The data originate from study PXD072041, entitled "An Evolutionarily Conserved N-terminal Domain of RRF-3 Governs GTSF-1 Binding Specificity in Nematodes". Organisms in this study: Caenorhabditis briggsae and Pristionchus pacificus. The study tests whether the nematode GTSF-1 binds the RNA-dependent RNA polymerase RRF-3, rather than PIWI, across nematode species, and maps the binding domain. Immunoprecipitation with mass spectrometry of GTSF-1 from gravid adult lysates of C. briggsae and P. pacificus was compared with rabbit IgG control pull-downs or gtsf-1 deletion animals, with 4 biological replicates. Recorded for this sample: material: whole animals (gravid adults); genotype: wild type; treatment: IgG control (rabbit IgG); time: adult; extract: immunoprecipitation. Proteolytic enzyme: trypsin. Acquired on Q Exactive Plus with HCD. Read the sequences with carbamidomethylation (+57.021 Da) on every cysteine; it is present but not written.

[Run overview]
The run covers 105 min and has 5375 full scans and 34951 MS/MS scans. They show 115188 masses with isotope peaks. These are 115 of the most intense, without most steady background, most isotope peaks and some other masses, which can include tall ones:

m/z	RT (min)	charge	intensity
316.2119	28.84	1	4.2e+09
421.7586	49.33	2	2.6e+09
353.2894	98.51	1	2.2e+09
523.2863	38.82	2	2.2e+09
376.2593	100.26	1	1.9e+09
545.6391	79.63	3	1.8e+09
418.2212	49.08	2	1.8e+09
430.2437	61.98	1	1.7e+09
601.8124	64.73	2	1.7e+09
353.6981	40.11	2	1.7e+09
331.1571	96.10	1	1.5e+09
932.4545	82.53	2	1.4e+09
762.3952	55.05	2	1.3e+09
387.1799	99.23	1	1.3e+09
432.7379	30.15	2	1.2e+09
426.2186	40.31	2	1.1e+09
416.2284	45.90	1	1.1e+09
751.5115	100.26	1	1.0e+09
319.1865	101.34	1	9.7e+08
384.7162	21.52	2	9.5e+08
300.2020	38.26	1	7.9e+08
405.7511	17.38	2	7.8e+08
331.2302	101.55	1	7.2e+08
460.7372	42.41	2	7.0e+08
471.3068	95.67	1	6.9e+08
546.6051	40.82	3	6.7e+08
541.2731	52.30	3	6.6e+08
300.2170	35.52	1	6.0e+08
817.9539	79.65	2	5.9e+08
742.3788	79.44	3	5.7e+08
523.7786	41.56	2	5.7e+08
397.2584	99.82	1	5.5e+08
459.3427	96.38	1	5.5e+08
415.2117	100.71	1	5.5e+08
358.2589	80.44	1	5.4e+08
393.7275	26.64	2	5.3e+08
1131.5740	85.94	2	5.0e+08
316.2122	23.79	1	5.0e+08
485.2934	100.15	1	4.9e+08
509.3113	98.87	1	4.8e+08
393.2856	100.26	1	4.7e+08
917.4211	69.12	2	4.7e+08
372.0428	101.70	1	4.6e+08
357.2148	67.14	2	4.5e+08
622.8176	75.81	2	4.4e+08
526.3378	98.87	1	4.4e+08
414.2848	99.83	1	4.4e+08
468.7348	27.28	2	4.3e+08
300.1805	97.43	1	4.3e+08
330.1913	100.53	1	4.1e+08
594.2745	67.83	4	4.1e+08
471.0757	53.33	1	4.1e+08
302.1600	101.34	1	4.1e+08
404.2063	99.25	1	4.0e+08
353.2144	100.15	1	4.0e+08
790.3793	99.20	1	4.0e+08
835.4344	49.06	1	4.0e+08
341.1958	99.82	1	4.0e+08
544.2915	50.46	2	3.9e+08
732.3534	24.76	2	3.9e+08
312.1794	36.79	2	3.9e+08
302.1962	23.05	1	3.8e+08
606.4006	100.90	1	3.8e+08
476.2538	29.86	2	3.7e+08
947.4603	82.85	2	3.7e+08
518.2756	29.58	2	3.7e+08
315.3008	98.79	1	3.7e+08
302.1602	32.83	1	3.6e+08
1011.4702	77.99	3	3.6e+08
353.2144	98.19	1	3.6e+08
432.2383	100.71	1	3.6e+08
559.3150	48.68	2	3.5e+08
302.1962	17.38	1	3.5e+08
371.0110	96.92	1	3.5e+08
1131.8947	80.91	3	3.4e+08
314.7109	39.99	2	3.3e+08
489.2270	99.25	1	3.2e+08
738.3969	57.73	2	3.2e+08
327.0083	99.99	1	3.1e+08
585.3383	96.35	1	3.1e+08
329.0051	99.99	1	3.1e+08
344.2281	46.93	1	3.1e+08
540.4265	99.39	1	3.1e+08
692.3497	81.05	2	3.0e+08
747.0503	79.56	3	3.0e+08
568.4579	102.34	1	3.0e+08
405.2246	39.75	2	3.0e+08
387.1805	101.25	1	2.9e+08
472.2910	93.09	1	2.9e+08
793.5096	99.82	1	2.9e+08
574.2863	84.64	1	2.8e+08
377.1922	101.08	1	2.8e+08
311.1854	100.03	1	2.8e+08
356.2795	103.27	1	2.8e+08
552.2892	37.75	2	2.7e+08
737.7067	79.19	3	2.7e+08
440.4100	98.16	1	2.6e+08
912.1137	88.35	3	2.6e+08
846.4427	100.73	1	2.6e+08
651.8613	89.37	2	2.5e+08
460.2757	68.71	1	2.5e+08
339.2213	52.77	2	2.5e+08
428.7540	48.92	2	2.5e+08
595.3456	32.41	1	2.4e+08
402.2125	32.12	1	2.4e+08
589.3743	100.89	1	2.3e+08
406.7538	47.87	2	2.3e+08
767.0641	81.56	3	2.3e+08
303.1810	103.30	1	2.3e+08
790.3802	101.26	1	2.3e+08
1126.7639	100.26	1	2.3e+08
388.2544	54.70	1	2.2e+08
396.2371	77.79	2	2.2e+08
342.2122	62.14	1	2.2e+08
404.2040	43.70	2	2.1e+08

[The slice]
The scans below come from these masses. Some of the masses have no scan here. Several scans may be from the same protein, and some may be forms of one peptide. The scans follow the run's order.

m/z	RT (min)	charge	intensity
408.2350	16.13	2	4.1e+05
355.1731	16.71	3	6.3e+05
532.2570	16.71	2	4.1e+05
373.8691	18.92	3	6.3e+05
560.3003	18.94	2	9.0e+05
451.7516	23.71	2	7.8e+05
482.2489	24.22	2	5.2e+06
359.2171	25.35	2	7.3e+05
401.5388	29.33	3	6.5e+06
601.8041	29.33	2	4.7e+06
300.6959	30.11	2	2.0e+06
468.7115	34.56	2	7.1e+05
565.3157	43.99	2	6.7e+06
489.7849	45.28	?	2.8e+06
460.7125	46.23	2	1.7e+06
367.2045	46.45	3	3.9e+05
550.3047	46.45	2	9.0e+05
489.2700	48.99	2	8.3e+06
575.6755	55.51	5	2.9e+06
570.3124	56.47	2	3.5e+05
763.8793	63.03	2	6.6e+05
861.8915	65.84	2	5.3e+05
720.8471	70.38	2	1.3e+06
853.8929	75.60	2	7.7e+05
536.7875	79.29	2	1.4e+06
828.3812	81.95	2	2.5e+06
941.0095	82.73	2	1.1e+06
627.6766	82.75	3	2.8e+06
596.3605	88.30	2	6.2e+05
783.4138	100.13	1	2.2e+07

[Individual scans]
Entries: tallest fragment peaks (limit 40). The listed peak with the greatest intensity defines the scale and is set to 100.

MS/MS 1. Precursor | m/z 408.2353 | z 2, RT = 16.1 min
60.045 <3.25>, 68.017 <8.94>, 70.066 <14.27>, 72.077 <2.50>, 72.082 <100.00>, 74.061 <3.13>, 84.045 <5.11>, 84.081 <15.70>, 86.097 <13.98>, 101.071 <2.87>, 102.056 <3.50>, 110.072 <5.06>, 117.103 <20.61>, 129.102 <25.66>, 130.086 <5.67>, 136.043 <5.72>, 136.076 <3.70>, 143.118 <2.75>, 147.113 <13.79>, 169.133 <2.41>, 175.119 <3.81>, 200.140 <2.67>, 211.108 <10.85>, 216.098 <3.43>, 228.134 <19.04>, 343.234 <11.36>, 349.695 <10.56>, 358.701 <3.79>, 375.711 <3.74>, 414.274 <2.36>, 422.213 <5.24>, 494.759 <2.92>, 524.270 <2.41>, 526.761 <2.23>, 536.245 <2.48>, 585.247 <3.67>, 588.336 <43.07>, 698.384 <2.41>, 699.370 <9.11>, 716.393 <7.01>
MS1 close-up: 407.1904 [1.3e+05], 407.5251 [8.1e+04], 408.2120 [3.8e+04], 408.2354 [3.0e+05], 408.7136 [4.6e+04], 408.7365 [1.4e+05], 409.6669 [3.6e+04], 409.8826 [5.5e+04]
Fragment assignments: 147.113: y1, 343.234: y3, 414.274: y4, 588.336: y6, 716.393: y7, 358.701: y7 2+, 228.134: b2, 129.102: y1-H2O, 130.086: y1-NH3, 698.384: y7-H2O, 699.370: y7-NH3, 349.695: y7-H2O 2+, 211.108: b2-NH3, 200.140: a2, 216.098: QS internal, 60.045: S immonium, 70.066: P immonium, 72.082: V immonium, 84.045: Q-NH3 immonium, 84.081: K-NH3 immonium, 101.071: Q immonium
Best match: VQSSAPVK - 0.99
Source protein: Ubiquitin carboxyl-terminal hydrolase 7 (WBGene00203250, A0A2A6BMF9, Pristionchus pacificus)

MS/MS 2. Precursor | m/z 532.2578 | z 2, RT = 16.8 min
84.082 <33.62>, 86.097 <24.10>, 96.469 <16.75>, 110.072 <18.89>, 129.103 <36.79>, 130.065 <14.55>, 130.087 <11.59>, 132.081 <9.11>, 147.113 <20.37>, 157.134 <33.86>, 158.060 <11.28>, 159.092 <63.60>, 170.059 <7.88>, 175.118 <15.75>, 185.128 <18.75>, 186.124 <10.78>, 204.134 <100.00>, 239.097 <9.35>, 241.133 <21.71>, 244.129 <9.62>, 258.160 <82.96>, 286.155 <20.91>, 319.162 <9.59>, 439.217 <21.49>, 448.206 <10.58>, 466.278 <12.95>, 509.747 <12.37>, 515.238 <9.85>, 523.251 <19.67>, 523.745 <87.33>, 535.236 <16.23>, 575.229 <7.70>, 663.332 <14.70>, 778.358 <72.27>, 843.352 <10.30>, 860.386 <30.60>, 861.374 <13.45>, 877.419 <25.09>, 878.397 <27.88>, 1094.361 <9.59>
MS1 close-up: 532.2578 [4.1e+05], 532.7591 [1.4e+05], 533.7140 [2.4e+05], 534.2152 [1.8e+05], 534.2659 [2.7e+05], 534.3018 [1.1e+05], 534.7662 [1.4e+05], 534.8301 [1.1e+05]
Fragment assignments: 147.113: y1, 204.134: y2, 319.162: y3, 448.206: y4, 535.236: y5, 663.332: y6, 778.358: y7, 877.419: y8, 439.217: y8 2+, 286.155: b2, 860.386: b7, 129.103: y1-H2O, 130.087: y1-NH3, 186.124: y2-H2O, 843.352: b7-NH3, 258.160: a2, 523.251: prec-H2O 2+, 523.745: prec-NH3 2+, 244.129: DK internal, 84.082: K-NH3 immonium, 159.092: W immonium
Best match: WVDKSEDGK - 0.99
Source protein: Rps-19 (WBGene00274256, A0A454XMH4, Pristionchus pacificus)

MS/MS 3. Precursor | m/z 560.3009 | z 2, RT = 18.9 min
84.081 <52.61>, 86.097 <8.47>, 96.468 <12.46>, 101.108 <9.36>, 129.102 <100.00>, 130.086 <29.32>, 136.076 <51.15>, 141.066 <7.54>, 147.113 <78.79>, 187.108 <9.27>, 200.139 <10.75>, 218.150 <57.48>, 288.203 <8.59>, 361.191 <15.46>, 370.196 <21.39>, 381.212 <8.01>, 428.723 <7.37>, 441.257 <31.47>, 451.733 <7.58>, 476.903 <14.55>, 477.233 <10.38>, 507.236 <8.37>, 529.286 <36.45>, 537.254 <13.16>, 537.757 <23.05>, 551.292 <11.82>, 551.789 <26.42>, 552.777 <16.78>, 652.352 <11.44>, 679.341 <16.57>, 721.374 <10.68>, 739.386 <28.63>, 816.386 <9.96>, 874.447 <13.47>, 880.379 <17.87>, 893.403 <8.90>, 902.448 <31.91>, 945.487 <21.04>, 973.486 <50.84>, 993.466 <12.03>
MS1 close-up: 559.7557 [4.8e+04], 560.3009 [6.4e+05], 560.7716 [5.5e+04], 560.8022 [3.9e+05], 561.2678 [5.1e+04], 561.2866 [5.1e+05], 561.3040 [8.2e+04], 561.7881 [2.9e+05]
Fragment assignments: 147.113: y1, 218.150: y2, 381.212: y3, 679.341: y6, 441.257: b4, 652.352: b6, 739.386: b7, 370.196: b7 2+, 902.448: b8, 451.733: b8 2+, 973.486: b9, 129.102: y1-H2O, 130.086: y1-NH3, 200.139: y2-H2O, 945.487: y9-H2O, 721.374: b7-H2O, 361.191: b7-H2O 2+, 551.292: prec-H2O 2+, 551.789: prec-NH3 2+, 84.081: K-NH3 immonium, 101.108: K immonium, 136.076: Y immonium
Best match: RGVQPNSYAK - 0.99
Source protein: Rps-19 (WBGene00274256, A0A454XMH4, Pristionchus pacificus)

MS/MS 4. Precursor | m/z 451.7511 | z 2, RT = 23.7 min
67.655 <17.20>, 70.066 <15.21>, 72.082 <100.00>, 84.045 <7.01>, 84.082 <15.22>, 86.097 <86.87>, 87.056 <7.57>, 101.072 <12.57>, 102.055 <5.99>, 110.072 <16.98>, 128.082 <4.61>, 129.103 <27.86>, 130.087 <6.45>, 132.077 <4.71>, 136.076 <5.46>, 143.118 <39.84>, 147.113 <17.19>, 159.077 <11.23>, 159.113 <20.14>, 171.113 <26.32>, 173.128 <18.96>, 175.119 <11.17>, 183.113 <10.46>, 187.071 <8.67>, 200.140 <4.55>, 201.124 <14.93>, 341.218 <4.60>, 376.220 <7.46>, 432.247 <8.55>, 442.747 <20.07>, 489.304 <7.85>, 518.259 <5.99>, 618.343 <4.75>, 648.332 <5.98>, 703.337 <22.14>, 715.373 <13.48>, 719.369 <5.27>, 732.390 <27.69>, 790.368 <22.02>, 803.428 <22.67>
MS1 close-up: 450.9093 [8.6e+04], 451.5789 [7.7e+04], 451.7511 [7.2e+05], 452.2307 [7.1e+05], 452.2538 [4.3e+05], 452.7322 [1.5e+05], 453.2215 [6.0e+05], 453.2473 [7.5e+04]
Fragment assignments: 147.113: y1, 376.220: y3, 489.304: y4, 618.343: y5, 732.390: y6, 803.428: y7, 171.113: b2, 129.103: y1-H2O, 130.087: y1-NH3, 143.118: a2, 442.747: prec-H2O 2+, 72.082: V immonium, 84.045: E-H2O immonium, 84.082: K-NH3 immonium, 86.097: L/I immonium, 87.056: N immonium, 101.072: Q immonium, 102.055: E immonium
Best match: VANELTQK - 0.95
Source protein: Innexin (WBGene00116815, A0A2A6CZX8, Pristionchus pacificus)

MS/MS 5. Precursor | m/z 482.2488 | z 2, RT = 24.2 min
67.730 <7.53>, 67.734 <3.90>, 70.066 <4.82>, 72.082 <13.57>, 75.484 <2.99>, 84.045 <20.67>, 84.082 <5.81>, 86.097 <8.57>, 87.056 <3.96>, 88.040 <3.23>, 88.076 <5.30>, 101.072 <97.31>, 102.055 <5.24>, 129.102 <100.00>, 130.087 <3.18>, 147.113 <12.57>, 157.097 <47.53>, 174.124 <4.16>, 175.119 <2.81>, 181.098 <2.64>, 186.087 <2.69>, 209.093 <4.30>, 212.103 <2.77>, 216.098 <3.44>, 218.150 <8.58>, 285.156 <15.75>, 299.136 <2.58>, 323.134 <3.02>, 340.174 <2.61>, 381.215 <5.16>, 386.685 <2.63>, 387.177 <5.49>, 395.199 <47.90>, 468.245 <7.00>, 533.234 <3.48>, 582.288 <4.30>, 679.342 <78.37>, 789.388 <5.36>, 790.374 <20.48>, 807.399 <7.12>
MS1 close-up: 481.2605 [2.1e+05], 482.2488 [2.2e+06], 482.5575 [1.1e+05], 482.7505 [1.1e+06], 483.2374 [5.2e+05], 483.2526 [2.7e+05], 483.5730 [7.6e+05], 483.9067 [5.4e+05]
Against scan 3, the neutral mass is about 156.10 Da lighter. Shared peaks include that scan's y1, y2, y3 and y6. Moved by the same mass: that scan's b4 to 285.156 (b3 here).
Fragment assignments: 147.113: y1, 218.150: y2, 381.215: y3, 468.245: y4, 582.288: y5, 679.342: y6, 340.174: y6 2+, 807.399: y7, 157.097: b2, 285.156: b3, 130.087: y1-NH3, 789.388: y7-H2O, 790.374: y7-NH3, 395.199: y7-H2O 2+, 129.102: a2, 212.103: PN internal, 299.136: PNS internal, 533.234: PNSYA internal, 70.066: P immonium, 72.082: V immonium, 84.045: Q-NH3 immonium, 84.082: K-NH3 immonium, 87.056: N immonium, 101.072: Q immonium
Best match: GVQPNSYAK - 0.99
Source protein: Rps-19 (WBGene00274256, A0A454XMH4, Pristionchus pacificus)

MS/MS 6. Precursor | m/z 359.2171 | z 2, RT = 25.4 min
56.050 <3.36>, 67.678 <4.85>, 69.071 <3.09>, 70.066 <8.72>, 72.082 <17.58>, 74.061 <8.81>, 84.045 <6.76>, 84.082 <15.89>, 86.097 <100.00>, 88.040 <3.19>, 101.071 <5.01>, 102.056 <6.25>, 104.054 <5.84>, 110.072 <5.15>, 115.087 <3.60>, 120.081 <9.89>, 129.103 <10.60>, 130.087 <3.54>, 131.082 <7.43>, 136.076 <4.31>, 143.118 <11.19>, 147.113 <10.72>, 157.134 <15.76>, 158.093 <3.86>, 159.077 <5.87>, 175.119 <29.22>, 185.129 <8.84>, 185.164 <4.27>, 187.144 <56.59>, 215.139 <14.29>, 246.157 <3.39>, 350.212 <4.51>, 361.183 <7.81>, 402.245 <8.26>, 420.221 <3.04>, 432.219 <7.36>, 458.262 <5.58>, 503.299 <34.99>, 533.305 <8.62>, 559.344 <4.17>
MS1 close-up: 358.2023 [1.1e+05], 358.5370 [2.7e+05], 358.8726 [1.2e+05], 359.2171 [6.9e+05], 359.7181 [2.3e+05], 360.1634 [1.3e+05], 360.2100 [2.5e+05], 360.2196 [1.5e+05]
Fragment assignments: 175.119: y1, 246.157: y2, 402.245: y4, 503.299: y5, 215.139: b2, 158.093: y1-NH3, 74.061: a1, 187.144: a2, 350.212: prec-H2O 2+, 131.082: TG-CO internal, 159.077: TG internal, 72.082: V immonium, 86.097: L/I immonium
Best match: TLTGVAR - 0.45
Source protein: Innexin (WBGene00116815, A0A2A6CZX8, Pristionchus pacificus), if the peptide is right

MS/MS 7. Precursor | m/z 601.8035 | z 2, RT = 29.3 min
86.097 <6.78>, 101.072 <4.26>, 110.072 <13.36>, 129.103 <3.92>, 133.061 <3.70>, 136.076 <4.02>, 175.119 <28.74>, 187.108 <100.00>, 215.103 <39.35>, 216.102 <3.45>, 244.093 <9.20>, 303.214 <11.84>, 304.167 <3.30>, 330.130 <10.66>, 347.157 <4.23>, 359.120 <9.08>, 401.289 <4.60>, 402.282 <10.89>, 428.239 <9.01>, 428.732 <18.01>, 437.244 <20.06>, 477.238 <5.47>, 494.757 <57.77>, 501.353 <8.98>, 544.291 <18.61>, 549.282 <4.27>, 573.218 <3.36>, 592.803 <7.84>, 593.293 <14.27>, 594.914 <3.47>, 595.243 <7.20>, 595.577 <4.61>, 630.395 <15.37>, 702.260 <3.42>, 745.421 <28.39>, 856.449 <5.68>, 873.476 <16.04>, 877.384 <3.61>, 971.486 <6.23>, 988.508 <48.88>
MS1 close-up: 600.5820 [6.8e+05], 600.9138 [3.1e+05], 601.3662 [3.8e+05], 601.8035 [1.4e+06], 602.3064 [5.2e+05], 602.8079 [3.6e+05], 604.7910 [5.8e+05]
Fragment assignments: 175.119: y1, 303.214: y2, 402.282: y3, 501.353: y4, 630.395: y5, 745.421: y6, 873.476: y7, 437.244: y7 2+, 988.508: y8, 494.757: y8 2+, 544.291: y9 2+, 215.103: b2, 330.130: b3, 573.218: b5, 702.260: b6, 856.449: y7-NH3, 428.239: y7-H2O 2+, 428.732: y7-NH3 2+, 971.486: y8-NH3, 187.108: a2, 592.803: prec-H2O 2+, 593.293: prec-NH3 2+, 244.093: DQ internal, 359.120: DQD internal, 101.072: Q immonium
Best match: DVDQDEVVKR - 0.99
Source protein: Rps-19 (WBGene00274256, A0A454XMH4, Pristionchus pacificus)

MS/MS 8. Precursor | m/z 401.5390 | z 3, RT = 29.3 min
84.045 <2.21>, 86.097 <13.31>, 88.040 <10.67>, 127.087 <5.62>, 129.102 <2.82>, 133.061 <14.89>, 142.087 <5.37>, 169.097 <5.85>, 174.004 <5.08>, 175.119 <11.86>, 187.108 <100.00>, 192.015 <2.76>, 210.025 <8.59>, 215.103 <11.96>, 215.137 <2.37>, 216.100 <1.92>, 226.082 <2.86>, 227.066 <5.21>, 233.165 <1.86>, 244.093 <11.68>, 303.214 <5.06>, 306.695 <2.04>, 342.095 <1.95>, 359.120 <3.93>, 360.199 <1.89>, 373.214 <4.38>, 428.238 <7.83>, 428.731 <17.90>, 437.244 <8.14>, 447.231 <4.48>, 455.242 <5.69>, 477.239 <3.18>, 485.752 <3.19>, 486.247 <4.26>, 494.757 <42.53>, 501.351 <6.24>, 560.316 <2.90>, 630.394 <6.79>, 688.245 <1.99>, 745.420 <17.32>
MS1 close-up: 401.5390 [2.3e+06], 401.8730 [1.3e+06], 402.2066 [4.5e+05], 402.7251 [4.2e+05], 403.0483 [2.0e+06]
The same neutral mass as scan 7, at another charge and at about the same time. Shared peaks include that scan's b2, y1, y2, y4, y5, y6, y7 2+ and y8 2+.
Fragment assignments: 175.119: y1, 303.214: y2, 501.351: y4, 630.394: y5, 745.420: y6, 373.214: y6 2+, 437.244: y7 2+, 494.757: y8 2+, 215.103: b2, 306.695: y5-H2O 2+, 428.238: y7-H2O 2+, 428.731: y7-NH3 2+, 485.752: y8-H2O 2+, 486.247: y8-NH3 2+, 88.040: a1, 187.108: a2, 216.100: DQ-CO internal, 244.093: DQ internal, 359.120: DQD internal, 84.045: E-H2O immonium
Best match: DVDQDEVVKR - 0.99
Source protein: Rps-19 (WBGene00274256, A0A454XMH4, Pristionchus pacificus)

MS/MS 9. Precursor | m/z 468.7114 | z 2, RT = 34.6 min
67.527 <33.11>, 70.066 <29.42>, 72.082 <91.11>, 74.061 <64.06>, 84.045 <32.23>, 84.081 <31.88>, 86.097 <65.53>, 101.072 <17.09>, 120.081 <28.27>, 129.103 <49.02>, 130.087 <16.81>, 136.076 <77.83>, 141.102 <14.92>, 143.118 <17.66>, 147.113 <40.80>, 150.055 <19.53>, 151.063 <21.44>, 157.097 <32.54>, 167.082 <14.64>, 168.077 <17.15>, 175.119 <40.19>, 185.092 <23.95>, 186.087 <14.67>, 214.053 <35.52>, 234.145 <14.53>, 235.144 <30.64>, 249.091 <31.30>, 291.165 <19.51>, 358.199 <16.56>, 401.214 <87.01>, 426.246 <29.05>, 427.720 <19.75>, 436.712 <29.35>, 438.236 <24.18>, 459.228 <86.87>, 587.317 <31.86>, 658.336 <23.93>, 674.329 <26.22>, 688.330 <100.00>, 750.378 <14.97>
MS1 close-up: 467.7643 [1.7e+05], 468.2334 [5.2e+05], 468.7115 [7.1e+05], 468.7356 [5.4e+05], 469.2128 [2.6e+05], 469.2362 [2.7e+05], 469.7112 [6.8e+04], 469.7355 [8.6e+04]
Fragment assignments: 147.113: y1, 234.145: y2, 291.165: y3, 438.236: y4, 688.330: y6, 249.091: b2, 129.103: y1-H2O, 130.087: y1-NH3, 185.092: b2-CH4SO, 74.061: a1, 436.712: prec-CH4SO 2+, 84.081: K-NH3 immonium, 120.081: F immonium, 136.076: Y immonium
Best match: TM(ox)SYFGSK - 0.99
Source protein: Vha-19 (WBGene00114854, A0A2A6CIZ8, Pristionchus pacificus)

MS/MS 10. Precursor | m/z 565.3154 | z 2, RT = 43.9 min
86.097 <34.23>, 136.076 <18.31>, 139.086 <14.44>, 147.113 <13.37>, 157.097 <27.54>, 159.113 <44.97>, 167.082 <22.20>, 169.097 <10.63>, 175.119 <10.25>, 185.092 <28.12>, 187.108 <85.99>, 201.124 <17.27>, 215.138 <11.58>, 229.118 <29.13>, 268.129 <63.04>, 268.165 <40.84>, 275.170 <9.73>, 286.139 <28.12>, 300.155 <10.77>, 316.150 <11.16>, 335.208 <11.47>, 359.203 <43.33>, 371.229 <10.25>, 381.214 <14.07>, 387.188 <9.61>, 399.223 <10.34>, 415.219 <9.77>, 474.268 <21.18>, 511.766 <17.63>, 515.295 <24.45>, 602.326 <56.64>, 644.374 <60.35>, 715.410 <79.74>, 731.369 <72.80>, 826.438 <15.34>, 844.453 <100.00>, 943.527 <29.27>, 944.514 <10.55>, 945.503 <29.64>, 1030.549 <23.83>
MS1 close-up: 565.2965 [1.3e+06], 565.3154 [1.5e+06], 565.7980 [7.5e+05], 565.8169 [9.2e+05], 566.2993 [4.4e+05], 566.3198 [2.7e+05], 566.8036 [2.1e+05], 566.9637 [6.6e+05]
Fragment assignments: 147.113: y1, 275.170: y2, 474.268: y4, 644.374: y6, 715.410: y7, 844.453: y8, 943.527: y9, 1030.549: y10, 187.108: b2, 415.219: b4, 826.438: y8-H2O, 169.097: b2-H2O, 268.165: b3-H2O, 159.113: a2, 201.124: VE-CO internal, 229.118: VE internal, 300.155: VEA internal, 316.150: SVE internal, 387.188: SVEA internal, 86.097: L/I immonium
Best match: VSVEAGLAQQK - 0.99
Source protein: Vha-19 (WBGene00114854, A0A2A6CIZ8, Pristionchus pacificus)

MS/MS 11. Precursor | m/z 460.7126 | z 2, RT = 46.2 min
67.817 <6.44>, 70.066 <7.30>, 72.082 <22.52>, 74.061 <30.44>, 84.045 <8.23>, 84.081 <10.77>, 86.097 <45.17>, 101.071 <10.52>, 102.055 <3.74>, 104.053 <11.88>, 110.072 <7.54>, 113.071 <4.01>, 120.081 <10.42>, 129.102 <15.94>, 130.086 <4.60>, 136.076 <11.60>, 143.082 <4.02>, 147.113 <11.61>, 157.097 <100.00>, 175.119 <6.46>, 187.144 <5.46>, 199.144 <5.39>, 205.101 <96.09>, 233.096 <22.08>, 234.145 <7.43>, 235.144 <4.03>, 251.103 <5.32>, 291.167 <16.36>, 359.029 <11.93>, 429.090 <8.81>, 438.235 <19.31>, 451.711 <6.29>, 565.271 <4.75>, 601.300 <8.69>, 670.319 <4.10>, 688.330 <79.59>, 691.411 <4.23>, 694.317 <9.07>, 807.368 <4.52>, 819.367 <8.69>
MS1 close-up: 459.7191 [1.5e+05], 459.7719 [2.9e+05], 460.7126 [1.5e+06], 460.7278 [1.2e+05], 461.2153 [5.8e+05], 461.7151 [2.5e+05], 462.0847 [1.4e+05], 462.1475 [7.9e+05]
Compared with scan 9, the neutral mass is about 16.00 Da lighter. The peaks in common include scan 9's y1, y2, y3, y4 and y6. Shifted by that mass: that scan's b2 to 233.096.
Fragment assignments: 147.113: y1, 234.145: y2, 291.167: y3, 438.235: y4, 601.300: y5, 688.330: y6, 819.367: y7, 233.096: b2, 129.102: y1-H2O, 130.086: y1-NH3, 670.319: y6-H2O, 74.061: a1, 205.101: a2, 451.711: prec-H2O 2+, 251.103: SY internal, 84.081: K-NH3 immonium, 104.053: M immonium, 120.081: F immonium, 136.076: Y immonium
Best match: TMSYFGSK - 0.99
Source protein: Vha-19 (WBGene00114854, A0A2A6CIZ8, Pristionchus pacificus)

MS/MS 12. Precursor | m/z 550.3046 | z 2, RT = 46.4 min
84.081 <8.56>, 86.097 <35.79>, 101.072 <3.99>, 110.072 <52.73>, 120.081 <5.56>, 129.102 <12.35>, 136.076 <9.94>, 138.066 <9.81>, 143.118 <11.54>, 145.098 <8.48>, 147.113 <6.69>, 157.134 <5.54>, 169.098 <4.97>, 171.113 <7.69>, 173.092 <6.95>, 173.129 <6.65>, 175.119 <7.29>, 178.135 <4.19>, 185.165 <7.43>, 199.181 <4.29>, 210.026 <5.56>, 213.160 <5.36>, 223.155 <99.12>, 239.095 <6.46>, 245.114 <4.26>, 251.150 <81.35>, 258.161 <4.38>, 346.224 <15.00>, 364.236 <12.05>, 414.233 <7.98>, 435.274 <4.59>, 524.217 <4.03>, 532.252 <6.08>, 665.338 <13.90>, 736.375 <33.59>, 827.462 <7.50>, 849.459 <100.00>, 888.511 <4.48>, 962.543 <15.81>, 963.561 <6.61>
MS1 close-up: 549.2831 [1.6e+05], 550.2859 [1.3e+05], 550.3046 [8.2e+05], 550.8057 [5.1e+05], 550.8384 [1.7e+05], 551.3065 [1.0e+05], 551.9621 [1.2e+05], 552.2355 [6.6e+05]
Fragment assignments: 175.119: y1, 665.338: y7, 736.375: y8, 849.459: y9, 962.543: y10, 251.150: b2, 364.236: b3, 435.274: b4, 346.224: b3-H2O, 223.155: a2, 86.097: L/I immonium, 110.072: H immonium, 120.081: F immonium
Best match: HIIAGASAFGR - 0.99
Source protein: Ubiquitin carboxyl-terminal hydrolase 7 (WBGene00203250, A0A2A6BMF9, Pristionchus pacificus)

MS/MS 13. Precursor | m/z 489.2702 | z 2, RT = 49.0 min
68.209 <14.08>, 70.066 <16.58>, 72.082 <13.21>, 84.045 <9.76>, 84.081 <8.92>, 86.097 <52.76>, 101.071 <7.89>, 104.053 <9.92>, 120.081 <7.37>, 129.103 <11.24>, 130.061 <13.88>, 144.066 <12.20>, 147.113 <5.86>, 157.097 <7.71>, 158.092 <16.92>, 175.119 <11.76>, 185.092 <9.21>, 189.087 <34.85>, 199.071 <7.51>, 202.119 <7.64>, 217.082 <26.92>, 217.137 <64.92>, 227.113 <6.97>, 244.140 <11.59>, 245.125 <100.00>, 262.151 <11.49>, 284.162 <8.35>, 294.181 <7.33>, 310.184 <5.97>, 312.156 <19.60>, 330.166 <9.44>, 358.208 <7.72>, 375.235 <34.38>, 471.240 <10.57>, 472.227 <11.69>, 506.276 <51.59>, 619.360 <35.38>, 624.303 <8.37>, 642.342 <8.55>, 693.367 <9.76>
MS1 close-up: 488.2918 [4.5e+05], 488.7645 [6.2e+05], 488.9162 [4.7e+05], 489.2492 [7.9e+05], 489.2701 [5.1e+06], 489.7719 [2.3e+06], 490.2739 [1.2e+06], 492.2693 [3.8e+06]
Fragment assignments: no assignments
Best match: unknown

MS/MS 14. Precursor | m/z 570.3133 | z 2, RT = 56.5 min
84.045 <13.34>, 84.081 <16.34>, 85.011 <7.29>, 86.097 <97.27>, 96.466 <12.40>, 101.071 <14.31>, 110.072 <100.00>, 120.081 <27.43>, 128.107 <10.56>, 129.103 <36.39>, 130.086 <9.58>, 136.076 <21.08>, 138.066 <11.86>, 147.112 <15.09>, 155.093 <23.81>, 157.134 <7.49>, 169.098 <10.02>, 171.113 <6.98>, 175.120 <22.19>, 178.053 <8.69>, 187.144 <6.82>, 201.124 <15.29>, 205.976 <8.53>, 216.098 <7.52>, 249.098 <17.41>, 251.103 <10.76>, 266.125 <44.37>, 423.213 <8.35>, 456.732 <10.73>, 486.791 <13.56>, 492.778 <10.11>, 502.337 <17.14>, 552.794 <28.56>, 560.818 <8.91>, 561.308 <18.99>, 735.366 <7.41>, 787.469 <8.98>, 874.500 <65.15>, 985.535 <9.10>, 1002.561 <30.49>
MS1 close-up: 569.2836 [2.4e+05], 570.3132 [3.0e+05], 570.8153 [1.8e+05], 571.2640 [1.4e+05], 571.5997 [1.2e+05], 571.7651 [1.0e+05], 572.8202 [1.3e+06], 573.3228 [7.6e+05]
Fragment assignments: 175.120: y1, 502.337: y4, 787.469: y7, 874.500: y8, 1002.561: y9, 266.125: b2, 985.535: y9-NH3, 492.778: y9-H2O 2+, 249.098: b2-NH3, 561.308: prec-H2O 2+, 171.113: GL internal, 216.098: QS internal, 84.045: Q-NH3 immonium, 86.097: L/I immonium, 101.071: Q immonium, 110.072: H immonium
Best match: HQSGLDLLTR - 0.95
Source protein: Alx-1 (WBGene00104791, A0A2A6BB52, Pristionchus pacificus)

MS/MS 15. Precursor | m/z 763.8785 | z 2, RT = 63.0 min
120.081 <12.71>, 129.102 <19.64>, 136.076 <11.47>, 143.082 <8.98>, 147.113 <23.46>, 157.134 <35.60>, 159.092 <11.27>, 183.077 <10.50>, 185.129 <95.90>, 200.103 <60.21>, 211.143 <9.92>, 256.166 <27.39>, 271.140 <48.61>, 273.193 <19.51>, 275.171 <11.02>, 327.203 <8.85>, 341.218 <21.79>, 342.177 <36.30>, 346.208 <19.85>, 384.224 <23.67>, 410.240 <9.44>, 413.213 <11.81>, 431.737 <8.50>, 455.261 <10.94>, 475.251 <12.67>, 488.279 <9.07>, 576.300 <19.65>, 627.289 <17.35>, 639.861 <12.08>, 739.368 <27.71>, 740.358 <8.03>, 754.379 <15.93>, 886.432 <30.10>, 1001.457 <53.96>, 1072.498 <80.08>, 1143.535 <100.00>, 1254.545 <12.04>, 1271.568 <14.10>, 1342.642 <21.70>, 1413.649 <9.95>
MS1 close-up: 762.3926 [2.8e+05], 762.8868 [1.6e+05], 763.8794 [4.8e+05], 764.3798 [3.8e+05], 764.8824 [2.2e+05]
Fragment assignments: 147.113: y1, 275.171: y2, 346.208: y3, 475.251: y4, 576.300: y5, 739.368: y6, 886.432: y7, 1001.457: y8, 1072.498: y9, 1143.535: y10, 185.129: b2, 256.166: b3, 384.224: b4, 455.261: b5, 129.102: y1-H2O, 627.289: y11-H2O 2+, 157.134: a2, 143.082: AA internal, 200.103: AQ internal, 271.140: AAQ internal, 342.177: AAQA internal, 120.081: F immonium, 136.076: Y immonium
Best match: IAAQAADFYTEAQK - 0.99
Source protein: Alx-1 (WBGene00104791, A0A2A6BB52, Pristionchus pacificus)

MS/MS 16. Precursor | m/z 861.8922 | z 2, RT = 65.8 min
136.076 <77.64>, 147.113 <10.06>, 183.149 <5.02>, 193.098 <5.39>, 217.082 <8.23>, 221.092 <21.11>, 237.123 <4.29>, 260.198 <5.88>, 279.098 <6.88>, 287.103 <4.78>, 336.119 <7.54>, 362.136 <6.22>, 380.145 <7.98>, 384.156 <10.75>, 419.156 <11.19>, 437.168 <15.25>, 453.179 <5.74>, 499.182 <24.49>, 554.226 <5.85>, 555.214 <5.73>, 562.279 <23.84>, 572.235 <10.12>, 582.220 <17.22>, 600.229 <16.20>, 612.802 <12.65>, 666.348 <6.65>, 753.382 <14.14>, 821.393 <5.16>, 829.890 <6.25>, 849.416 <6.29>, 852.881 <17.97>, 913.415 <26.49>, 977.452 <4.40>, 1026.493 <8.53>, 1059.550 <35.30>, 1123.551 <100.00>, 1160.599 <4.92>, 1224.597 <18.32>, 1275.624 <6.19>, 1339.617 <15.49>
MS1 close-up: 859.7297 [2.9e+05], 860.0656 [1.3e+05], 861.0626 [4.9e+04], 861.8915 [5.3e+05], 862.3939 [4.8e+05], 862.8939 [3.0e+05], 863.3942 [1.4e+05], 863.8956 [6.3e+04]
Fragment assignments: 147.113: y1, 260.198: y2, 666.348: y6, 753.382: y7, 913.415: y8, 1026.493: y9, 1123.551: y10, 562.279: y10 2+, 1224.597: y11, 612.802: y11 2+, 1339.617: y12, 221.092: b2, 384.156: b3, 499.182: b4, 600.229: b5, 849.416: y8-CH4SO, 1059.550: y10-CH4SO, 1160.599: y11-CH4SO, 1275.624: y12-CH4SO, 582.220: b5-H2O, 193.098: a2, 572.235: a5, 829.890: prec-CH4SO 2+, 852.881: prec-H2O 2+, 217.082: DT internal, 279.098: YD internal, 336.119: GYD internal, 362.136: YDT-H2O internal, 380.145: YDT internal, 437.168: GYDT internal, 136.076: Y immonium
Best match: YGYDTPICSSTM(ox)AIK - 0.99
Source protein: Vha-19 (WBGene00114854, A0A2A6CIZ8, Pristionchus pacificus)

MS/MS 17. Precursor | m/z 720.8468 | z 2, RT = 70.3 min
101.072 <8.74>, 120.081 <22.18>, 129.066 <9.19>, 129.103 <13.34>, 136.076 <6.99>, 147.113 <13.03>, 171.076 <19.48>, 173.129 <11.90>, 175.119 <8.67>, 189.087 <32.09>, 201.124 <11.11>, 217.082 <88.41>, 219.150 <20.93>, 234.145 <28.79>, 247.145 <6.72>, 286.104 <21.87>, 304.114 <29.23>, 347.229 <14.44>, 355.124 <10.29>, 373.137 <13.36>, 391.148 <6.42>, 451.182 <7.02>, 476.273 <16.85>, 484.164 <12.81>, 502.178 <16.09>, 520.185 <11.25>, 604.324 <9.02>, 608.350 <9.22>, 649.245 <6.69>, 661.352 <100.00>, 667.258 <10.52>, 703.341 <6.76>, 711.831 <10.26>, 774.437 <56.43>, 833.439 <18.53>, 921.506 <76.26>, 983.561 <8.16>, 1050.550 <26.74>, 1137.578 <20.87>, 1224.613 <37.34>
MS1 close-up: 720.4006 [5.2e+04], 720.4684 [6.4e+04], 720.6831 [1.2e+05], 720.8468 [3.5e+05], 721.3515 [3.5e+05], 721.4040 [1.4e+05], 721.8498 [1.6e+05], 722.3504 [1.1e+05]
Fragment assignments: 147.113: y1, 234.145: y2, 347.229: y3, 476.273: y4, 661.352: y6, 774.437: y7, 921.506: y8, 1050.550: y9, 1137.578: y10, 1224.613: y11, 217.082: b2, 304.114: b3, 391.148: b4, 520.185: b5, 667.258: b6, 129.103: y1-H2O, 286.104: b3-H2O, 373.137: b4-H2O, 502.178: b5-H2O, 649.245: b6-H2O, 189.087: a2, 173.129: LS-CO internal, 201.124: LS internal, 451.182: SSEF internal, 101.072: Q immonium, 120.081: F immonium
Best match: TDSSEFLGQELSK - 0.99
Source protein: Ubiquitin carboxyl-terminal hydrolase 7 (WBGene00203250, A0A2A6BMF9, Pristionchus pacificus)

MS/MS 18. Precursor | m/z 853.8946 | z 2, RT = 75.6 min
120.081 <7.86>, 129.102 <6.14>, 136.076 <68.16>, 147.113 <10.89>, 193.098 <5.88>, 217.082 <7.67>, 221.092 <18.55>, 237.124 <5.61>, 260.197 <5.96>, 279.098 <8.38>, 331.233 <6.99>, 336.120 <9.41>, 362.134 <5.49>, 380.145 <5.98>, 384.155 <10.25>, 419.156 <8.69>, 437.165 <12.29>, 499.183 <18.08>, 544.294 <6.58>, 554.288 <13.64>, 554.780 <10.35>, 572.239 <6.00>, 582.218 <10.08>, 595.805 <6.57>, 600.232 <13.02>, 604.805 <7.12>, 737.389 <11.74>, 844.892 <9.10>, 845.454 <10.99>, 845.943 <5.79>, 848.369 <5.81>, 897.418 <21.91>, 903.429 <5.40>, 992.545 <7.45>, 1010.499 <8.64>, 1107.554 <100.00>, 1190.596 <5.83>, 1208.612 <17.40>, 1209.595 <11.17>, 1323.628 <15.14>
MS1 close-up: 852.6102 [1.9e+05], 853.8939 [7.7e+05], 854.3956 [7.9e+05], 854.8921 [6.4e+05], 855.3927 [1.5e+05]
Relative to scan 16, this peptide measures about 16.00 Da lighter. Recurring here: scan 16's b2, b3, b4, b5, y1 and y2. Shifted by that mass: scan 16's y7 to 737.389, y8 to 897.418, y9 to 1010.499, y10 to 1107.554, y11 to 1208.612.
Fragment assignments: 147.113: y1, 260.197: y2, 331.233: y3, 737.389: y7, 897.418: y8, 1010.499: y9, 1107.554: y10, 1208.612: y11, 604.805: y11 2+, 1323.628: y12, 221.092: b2, 384.155: b3, 499.183: b4, 600.232: b5, 129.102: y1-H2O, 1190.596: y11-H2O, 595.805: y11-H2O 2+, 582.218: b5-H2O, 193.098: a2, 572.239: a5, 844.892: prec-H2O 2+, 217.082: DT internal, 279.098: YD internal, 336.120: GYD internal, 362.134: YDT-H2O internal, 380.145: YDT internal, 437.165: GYDT internal, 136.076: Y immonium
Best match: YGYDTPICSSTMAIK - 0.99
Source protein: Vha-19 (WBGene00114854, A0A2A6CIZ8, Pristionchus pacificus)

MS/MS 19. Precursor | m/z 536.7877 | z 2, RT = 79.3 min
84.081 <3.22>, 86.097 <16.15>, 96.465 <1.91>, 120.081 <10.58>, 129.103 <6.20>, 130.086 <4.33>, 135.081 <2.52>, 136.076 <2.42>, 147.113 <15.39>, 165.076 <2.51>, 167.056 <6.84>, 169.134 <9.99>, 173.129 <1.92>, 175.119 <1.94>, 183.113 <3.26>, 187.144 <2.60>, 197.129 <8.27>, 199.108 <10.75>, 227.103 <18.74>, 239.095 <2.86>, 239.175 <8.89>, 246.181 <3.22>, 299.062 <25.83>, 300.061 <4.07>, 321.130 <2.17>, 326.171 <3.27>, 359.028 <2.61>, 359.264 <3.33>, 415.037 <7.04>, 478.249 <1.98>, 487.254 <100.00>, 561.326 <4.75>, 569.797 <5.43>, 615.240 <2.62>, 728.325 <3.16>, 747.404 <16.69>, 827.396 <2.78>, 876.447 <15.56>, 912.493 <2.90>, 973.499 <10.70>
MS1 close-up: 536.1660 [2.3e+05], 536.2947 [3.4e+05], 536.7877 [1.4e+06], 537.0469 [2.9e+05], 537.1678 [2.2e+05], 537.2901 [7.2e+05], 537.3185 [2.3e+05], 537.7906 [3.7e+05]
Fragment assignments: 147.113: y1, 246.181: y2, 359.264: y3, 561.326: y5, 747.404: y6, 876.447: y7, 973.499: y8, 487.254: y8 2+, 197.129: b2, 326.171: b3, 827.396: b7, 129.103: y1-H2O, 130.086: y1-NH3, 478.249: y8-H2O 2+, 169.134: a2, 199.108: PE-CO internal, 227.103: PE internal, 615.240: PEWSD internal, 728.325: PEWSDL internal, 84.081: K-NH3 immonium, 86.097: L/I immonium
Best match: VPEWSDLVK - 0.99
Source protein: Rps-19 (WBGene00274256, A0A454XMH4, Pristionchus pacificus)

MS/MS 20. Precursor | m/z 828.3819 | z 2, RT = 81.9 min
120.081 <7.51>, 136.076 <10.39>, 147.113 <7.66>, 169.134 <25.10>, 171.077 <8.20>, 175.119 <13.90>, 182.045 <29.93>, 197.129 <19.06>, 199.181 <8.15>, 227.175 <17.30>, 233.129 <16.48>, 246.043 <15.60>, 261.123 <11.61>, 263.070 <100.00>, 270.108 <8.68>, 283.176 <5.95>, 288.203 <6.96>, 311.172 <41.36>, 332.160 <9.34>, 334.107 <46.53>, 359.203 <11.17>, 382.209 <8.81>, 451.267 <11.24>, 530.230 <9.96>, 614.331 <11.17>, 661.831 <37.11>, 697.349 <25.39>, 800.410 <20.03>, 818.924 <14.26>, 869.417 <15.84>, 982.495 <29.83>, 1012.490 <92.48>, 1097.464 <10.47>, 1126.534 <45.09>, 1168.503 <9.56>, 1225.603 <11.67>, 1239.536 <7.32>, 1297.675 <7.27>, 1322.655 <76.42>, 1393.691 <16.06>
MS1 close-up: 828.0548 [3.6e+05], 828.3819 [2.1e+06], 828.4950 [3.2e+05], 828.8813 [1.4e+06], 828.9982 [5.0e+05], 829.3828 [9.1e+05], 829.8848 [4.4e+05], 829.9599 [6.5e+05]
Fragment assignments: 175.119: y1, 288.203: y2, 451.267: y3, 614.331: y4, 800.410: y5, 1012.490: y7, 1126.534: y8, 1225.603: y9, 1322.655: y10, 661.831: y10 2+, 1393.691: y11, 697.349: y11 2+, 263.070: b2, 334.107: b3, 530.230: b5, 270.108: b3-CH4SO, 169.134: PV-CO internal, 197.129: PV internal, 311.172: PVN internal, 382.209: APVN internal, 136.076: Y immonium
Best match: DM(ox)APVNPDWYYIR - 0.99
Source protein: Rps-19 (WBGene00274256, A0A454XMH4, Pristionchus pacificus)

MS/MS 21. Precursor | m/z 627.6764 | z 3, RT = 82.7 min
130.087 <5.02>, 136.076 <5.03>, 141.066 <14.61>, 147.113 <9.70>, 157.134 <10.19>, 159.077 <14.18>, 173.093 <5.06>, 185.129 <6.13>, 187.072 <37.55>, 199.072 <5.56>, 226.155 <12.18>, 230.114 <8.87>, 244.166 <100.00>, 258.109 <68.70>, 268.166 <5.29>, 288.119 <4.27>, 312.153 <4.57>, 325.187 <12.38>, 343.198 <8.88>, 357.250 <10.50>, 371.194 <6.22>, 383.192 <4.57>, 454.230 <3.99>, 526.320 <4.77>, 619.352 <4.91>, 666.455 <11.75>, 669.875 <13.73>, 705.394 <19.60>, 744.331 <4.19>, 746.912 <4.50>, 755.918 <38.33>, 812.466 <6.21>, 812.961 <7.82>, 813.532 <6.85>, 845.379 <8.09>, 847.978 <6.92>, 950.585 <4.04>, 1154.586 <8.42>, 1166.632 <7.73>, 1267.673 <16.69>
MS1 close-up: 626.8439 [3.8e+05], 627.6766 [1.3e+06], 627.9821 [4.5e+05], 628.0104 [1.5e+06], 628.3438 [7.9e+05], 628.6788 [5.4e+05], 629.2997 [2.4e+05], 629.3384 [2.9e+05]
Fragment assignments: 147.113: y1, 244.166: y2, 357.250: y3, 666.455: y6, 813.532: y7, 950.585: y8, 526.320: y9 2+, 619.352: y11 2+, 669.875: y12 2+, 705.394: y13 2+, 755.918: y14 2+, 812.466: y15 2+, 847.978: y16 2+, 187.072: b2, 258.109: b3, 371.194: b4, 130.087: y1-NH3, 226.155: y2-H2O, 746.912: y14-H2O 2+, 454.230: b5-H2O, 159.077: a2, 230.114: a3, 343.198: a4, 157.134: AL-CO internal, 173.093: TA internal, 185.129: AL internal, 288.119: TAD internal, 812.961: y15 2+ isotope
Best match: ADALTATADTHFPIVIPK - 0.99
Source protein: Vha-19 (WBGene00114854, A0A2A6CIZ8, Pristionchus pacificus)

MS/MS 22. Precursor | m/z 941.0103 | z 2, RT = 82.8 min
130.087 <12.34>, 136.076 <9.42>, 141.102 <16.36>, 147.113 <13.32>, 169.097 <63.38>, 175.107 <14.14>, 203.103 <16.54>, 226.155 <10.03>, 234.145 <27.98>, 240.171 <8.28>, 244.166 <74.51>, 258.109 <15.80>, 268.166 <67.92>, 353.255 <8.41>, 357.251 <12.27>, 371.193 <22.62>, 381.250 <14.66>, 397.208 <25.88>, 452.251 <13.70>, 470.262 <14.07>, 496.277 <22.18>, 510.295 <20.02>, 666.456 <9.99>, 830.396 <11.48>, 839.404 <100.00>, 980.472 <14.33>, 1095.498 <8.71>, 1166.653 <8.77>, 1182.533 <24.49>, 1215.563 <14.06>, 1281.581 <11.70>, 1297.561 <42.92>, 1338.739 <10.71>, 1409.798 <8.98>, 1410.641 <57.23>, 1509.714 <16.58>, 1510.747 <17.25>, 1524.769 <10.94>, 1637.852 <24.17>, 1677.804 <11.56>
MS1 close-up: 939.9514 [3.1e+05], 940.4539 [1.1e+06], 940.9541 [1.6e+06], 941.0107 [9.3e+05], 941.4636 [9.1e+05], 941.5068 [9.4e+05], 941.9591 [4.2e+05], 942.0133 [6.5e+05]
Same neutral mass as scan 21, at another charge and at about the same time. Recurring here: that scan's b3, b4, y1, y2, y3 and y6.
Fragment assignments: 147.113: y1, 244.166: y2, 357.251: y3, 666.456: y6, 1166.653: y10, 1338.739: y12, 258.109: b3, 371.193: b4, 830.396: b9, 1215.563: b12, 1524.769: b15, 1637.852: b16, 130.087: y1-NH3, 226.155: y2-H2O
Best match: ADALTATADTHFPIVIPK - 0.99
Source protein: Vha-19 (WBGene00114854, A0A2A6CIZ8, Pristionchus pacificus)

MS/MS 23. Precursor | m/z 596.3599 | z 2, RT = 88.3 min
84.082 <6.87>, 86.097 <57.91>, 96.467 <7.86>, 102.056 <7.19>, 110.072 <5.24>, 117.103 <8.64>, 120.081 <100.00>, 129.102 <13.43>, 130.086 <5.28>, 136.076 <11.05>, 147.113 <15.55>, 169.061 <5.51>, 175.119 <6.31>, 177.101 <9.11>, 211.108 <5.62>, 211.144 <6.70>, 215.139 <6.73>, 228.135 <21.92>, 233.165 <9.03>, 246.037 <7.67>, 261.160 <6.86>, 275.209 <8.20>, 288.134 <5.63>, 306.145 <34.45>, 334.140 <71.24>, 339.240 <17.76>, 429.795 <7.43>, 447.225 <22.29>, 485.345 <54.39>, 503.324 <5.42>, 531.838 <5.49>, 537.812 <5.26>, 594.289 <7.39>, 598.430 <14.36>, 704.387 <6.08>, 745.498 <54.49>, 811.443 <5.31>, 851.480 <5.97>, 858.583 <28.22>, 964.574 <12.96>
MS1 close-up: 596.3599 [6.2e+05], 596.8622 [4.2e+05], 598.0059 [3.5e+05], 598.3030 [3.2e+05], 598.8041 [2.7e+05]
Fragment assignments: 147.113: y1, 275.209: y2, 485.345: y4, 598.430: y5, 745.498: y6, 858.583: y7, 429.795: y7 2+, 503.324: y8 2+, 531.838: y9 2+, 334.140: b3, 447.225: b4, 594.289: b5, 129.102: y1-H2O, 130.086: y1-NH3, 169.061: b2-H2O, 102.056: a1, 306.145: a3, 211.144: IP internal, 233.165: FI-CO internal, 261.160: FI internal, 339.240: PLK internal, 84.082: K-NH3 immonium, 86.097: L/I immonium, 120.081: F immonium
Best match: (ac)-SGFIFIPLKK - 0.99
Source protein: Alx-1 (WBGene00104791, A0A2A6BB52, Pristionchus pacificus)

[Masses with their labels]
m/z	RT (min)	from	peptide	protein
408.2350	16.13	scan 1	VQSSAPVK	Ubiquitin carboxyl-terminal hydrolase 7 (A0A2A6BMF9)
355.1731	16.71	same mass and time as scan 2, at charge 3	WVDKSEDGK	Rps-19 (A0A454XMH4)
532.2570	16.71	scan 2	WVDKSEDGK	Rps-19 (A0A454XMH4)
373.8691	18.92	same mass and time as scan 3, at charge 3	RGVQPNSYAK	Rps-19 (A0A454XMH4)
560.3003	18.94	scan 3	RGVQPNSYAK	Rps-19 (A0A454XMH4)
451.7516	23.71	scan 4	VANELTQK	Innexin (A0A2A6CZX8)
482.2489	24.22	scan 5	GVQPNSYAK	Rps-19 (A0A454XMH4)
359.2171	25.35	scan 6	TLTGVAR (only a guess)	Innexin (A0A2A6CZX8), if the peptide is right
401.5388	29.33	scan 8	DVDQDEVVKR	Rps-19 (A0A454XMH4)
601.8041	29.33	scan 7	DVDQDEVVKR	Rps-19 (A0A454XMH4)
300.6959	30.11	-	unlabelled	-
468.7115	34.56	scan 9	TM(ox)SYFGSK	Vha-19 (A0A2A6CIZ8)
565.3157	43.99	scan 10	VSVEAGLAQQK	Vha-19 (A0A2A6CIZ8)
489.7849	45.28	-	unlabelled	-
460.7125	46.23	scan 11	TMSYFGSK	Vha-19 (A0A2A6CIZ8)
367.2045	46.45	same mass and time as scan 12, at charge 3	HIIAGASAFGR	Ubiquitin carboxyl-terminal hydrolase 7 (A0A2A6BMF9)
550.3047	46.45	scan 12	HIIAGASAFGR	Ubiquitin carboxyl-terminal hydrolase 7 (A0A2A6BMF9)
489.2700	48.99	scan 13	unlabelled	-
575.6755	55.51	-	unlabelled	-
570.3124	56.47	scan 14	HQSGLDLLTR	Alx-1 (A0A2A6BB52)
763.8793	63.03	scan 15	IAAQAADFYTEAQK	Alx-1 (A0A2A6BB52)
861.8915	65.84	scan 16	YGYDTPICSSTM(ox)AIK	Vha-19 (A0A2A6CIZ8)
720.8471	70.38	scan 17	TDSSEFLGQELSK	Ubiquitin carboxyl-terminal hydrolase 7 (A0A2A6BMF9)
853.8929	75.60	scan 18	YGYDTPICSSTMAIK	Vha-19 (A0A2A6CIZ8)
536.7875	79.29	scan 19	VPEWSDLVK	Rps-19 (A0A454XMH4)
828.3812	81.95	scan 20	DM(ox)APVNPDWYYIR	Rps-19 (A0A454XMH4)
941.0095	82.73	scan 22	ADALTATADTHFPIVIPK	Vha-19 (A0A2A6CIZ8)
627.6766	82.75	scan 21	ADALTATADTHFPIVIPK	Vha-19 (A0A2A6CIZ8)
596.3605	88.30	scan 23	(ac)-SGFIFIPLKK	Alx-1 (A0A2A6BB52)
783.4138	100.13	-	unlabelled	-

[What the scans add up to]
- Scans 1, 12 and 17: 3 peptides of Ubiquitin carboxyl-terminal hydrolase 7 (WBGene00203250, A0A2A6BMF9, Pristionchus pacificus). These scans cover residues 1394-1404, 1444-1451 and 1481-1493 of its 1617 residues.
- Scans 2, 3, 5, 7, 8, 19 and 20: 6 peptides of Rps-19 (WBGene00274256, A0A454XMH4, Pristionchus pacificus). These scans cover residues 9-18, 31-39, 45-57, 86-95 and 113-121 of its 149 residues.
- Scans 9, 10, 11, 16, 18, 21 and 22: 4 peptides of Vha-19 (WBGene00114854, A0A2A6CIZ8, Pristionchus pacificus). These scans cover residues 165-182, 227-241, 308-318 and 376-383 of its 768 residues.
- Scans 14, 15 and 23: 3 peptides of Alx-1 (WBGene00104791, A0A2A6BB52, Pristionchus pacificus). These scans cover residues 2-11, 58-67 and 213-226 of its 899 residues.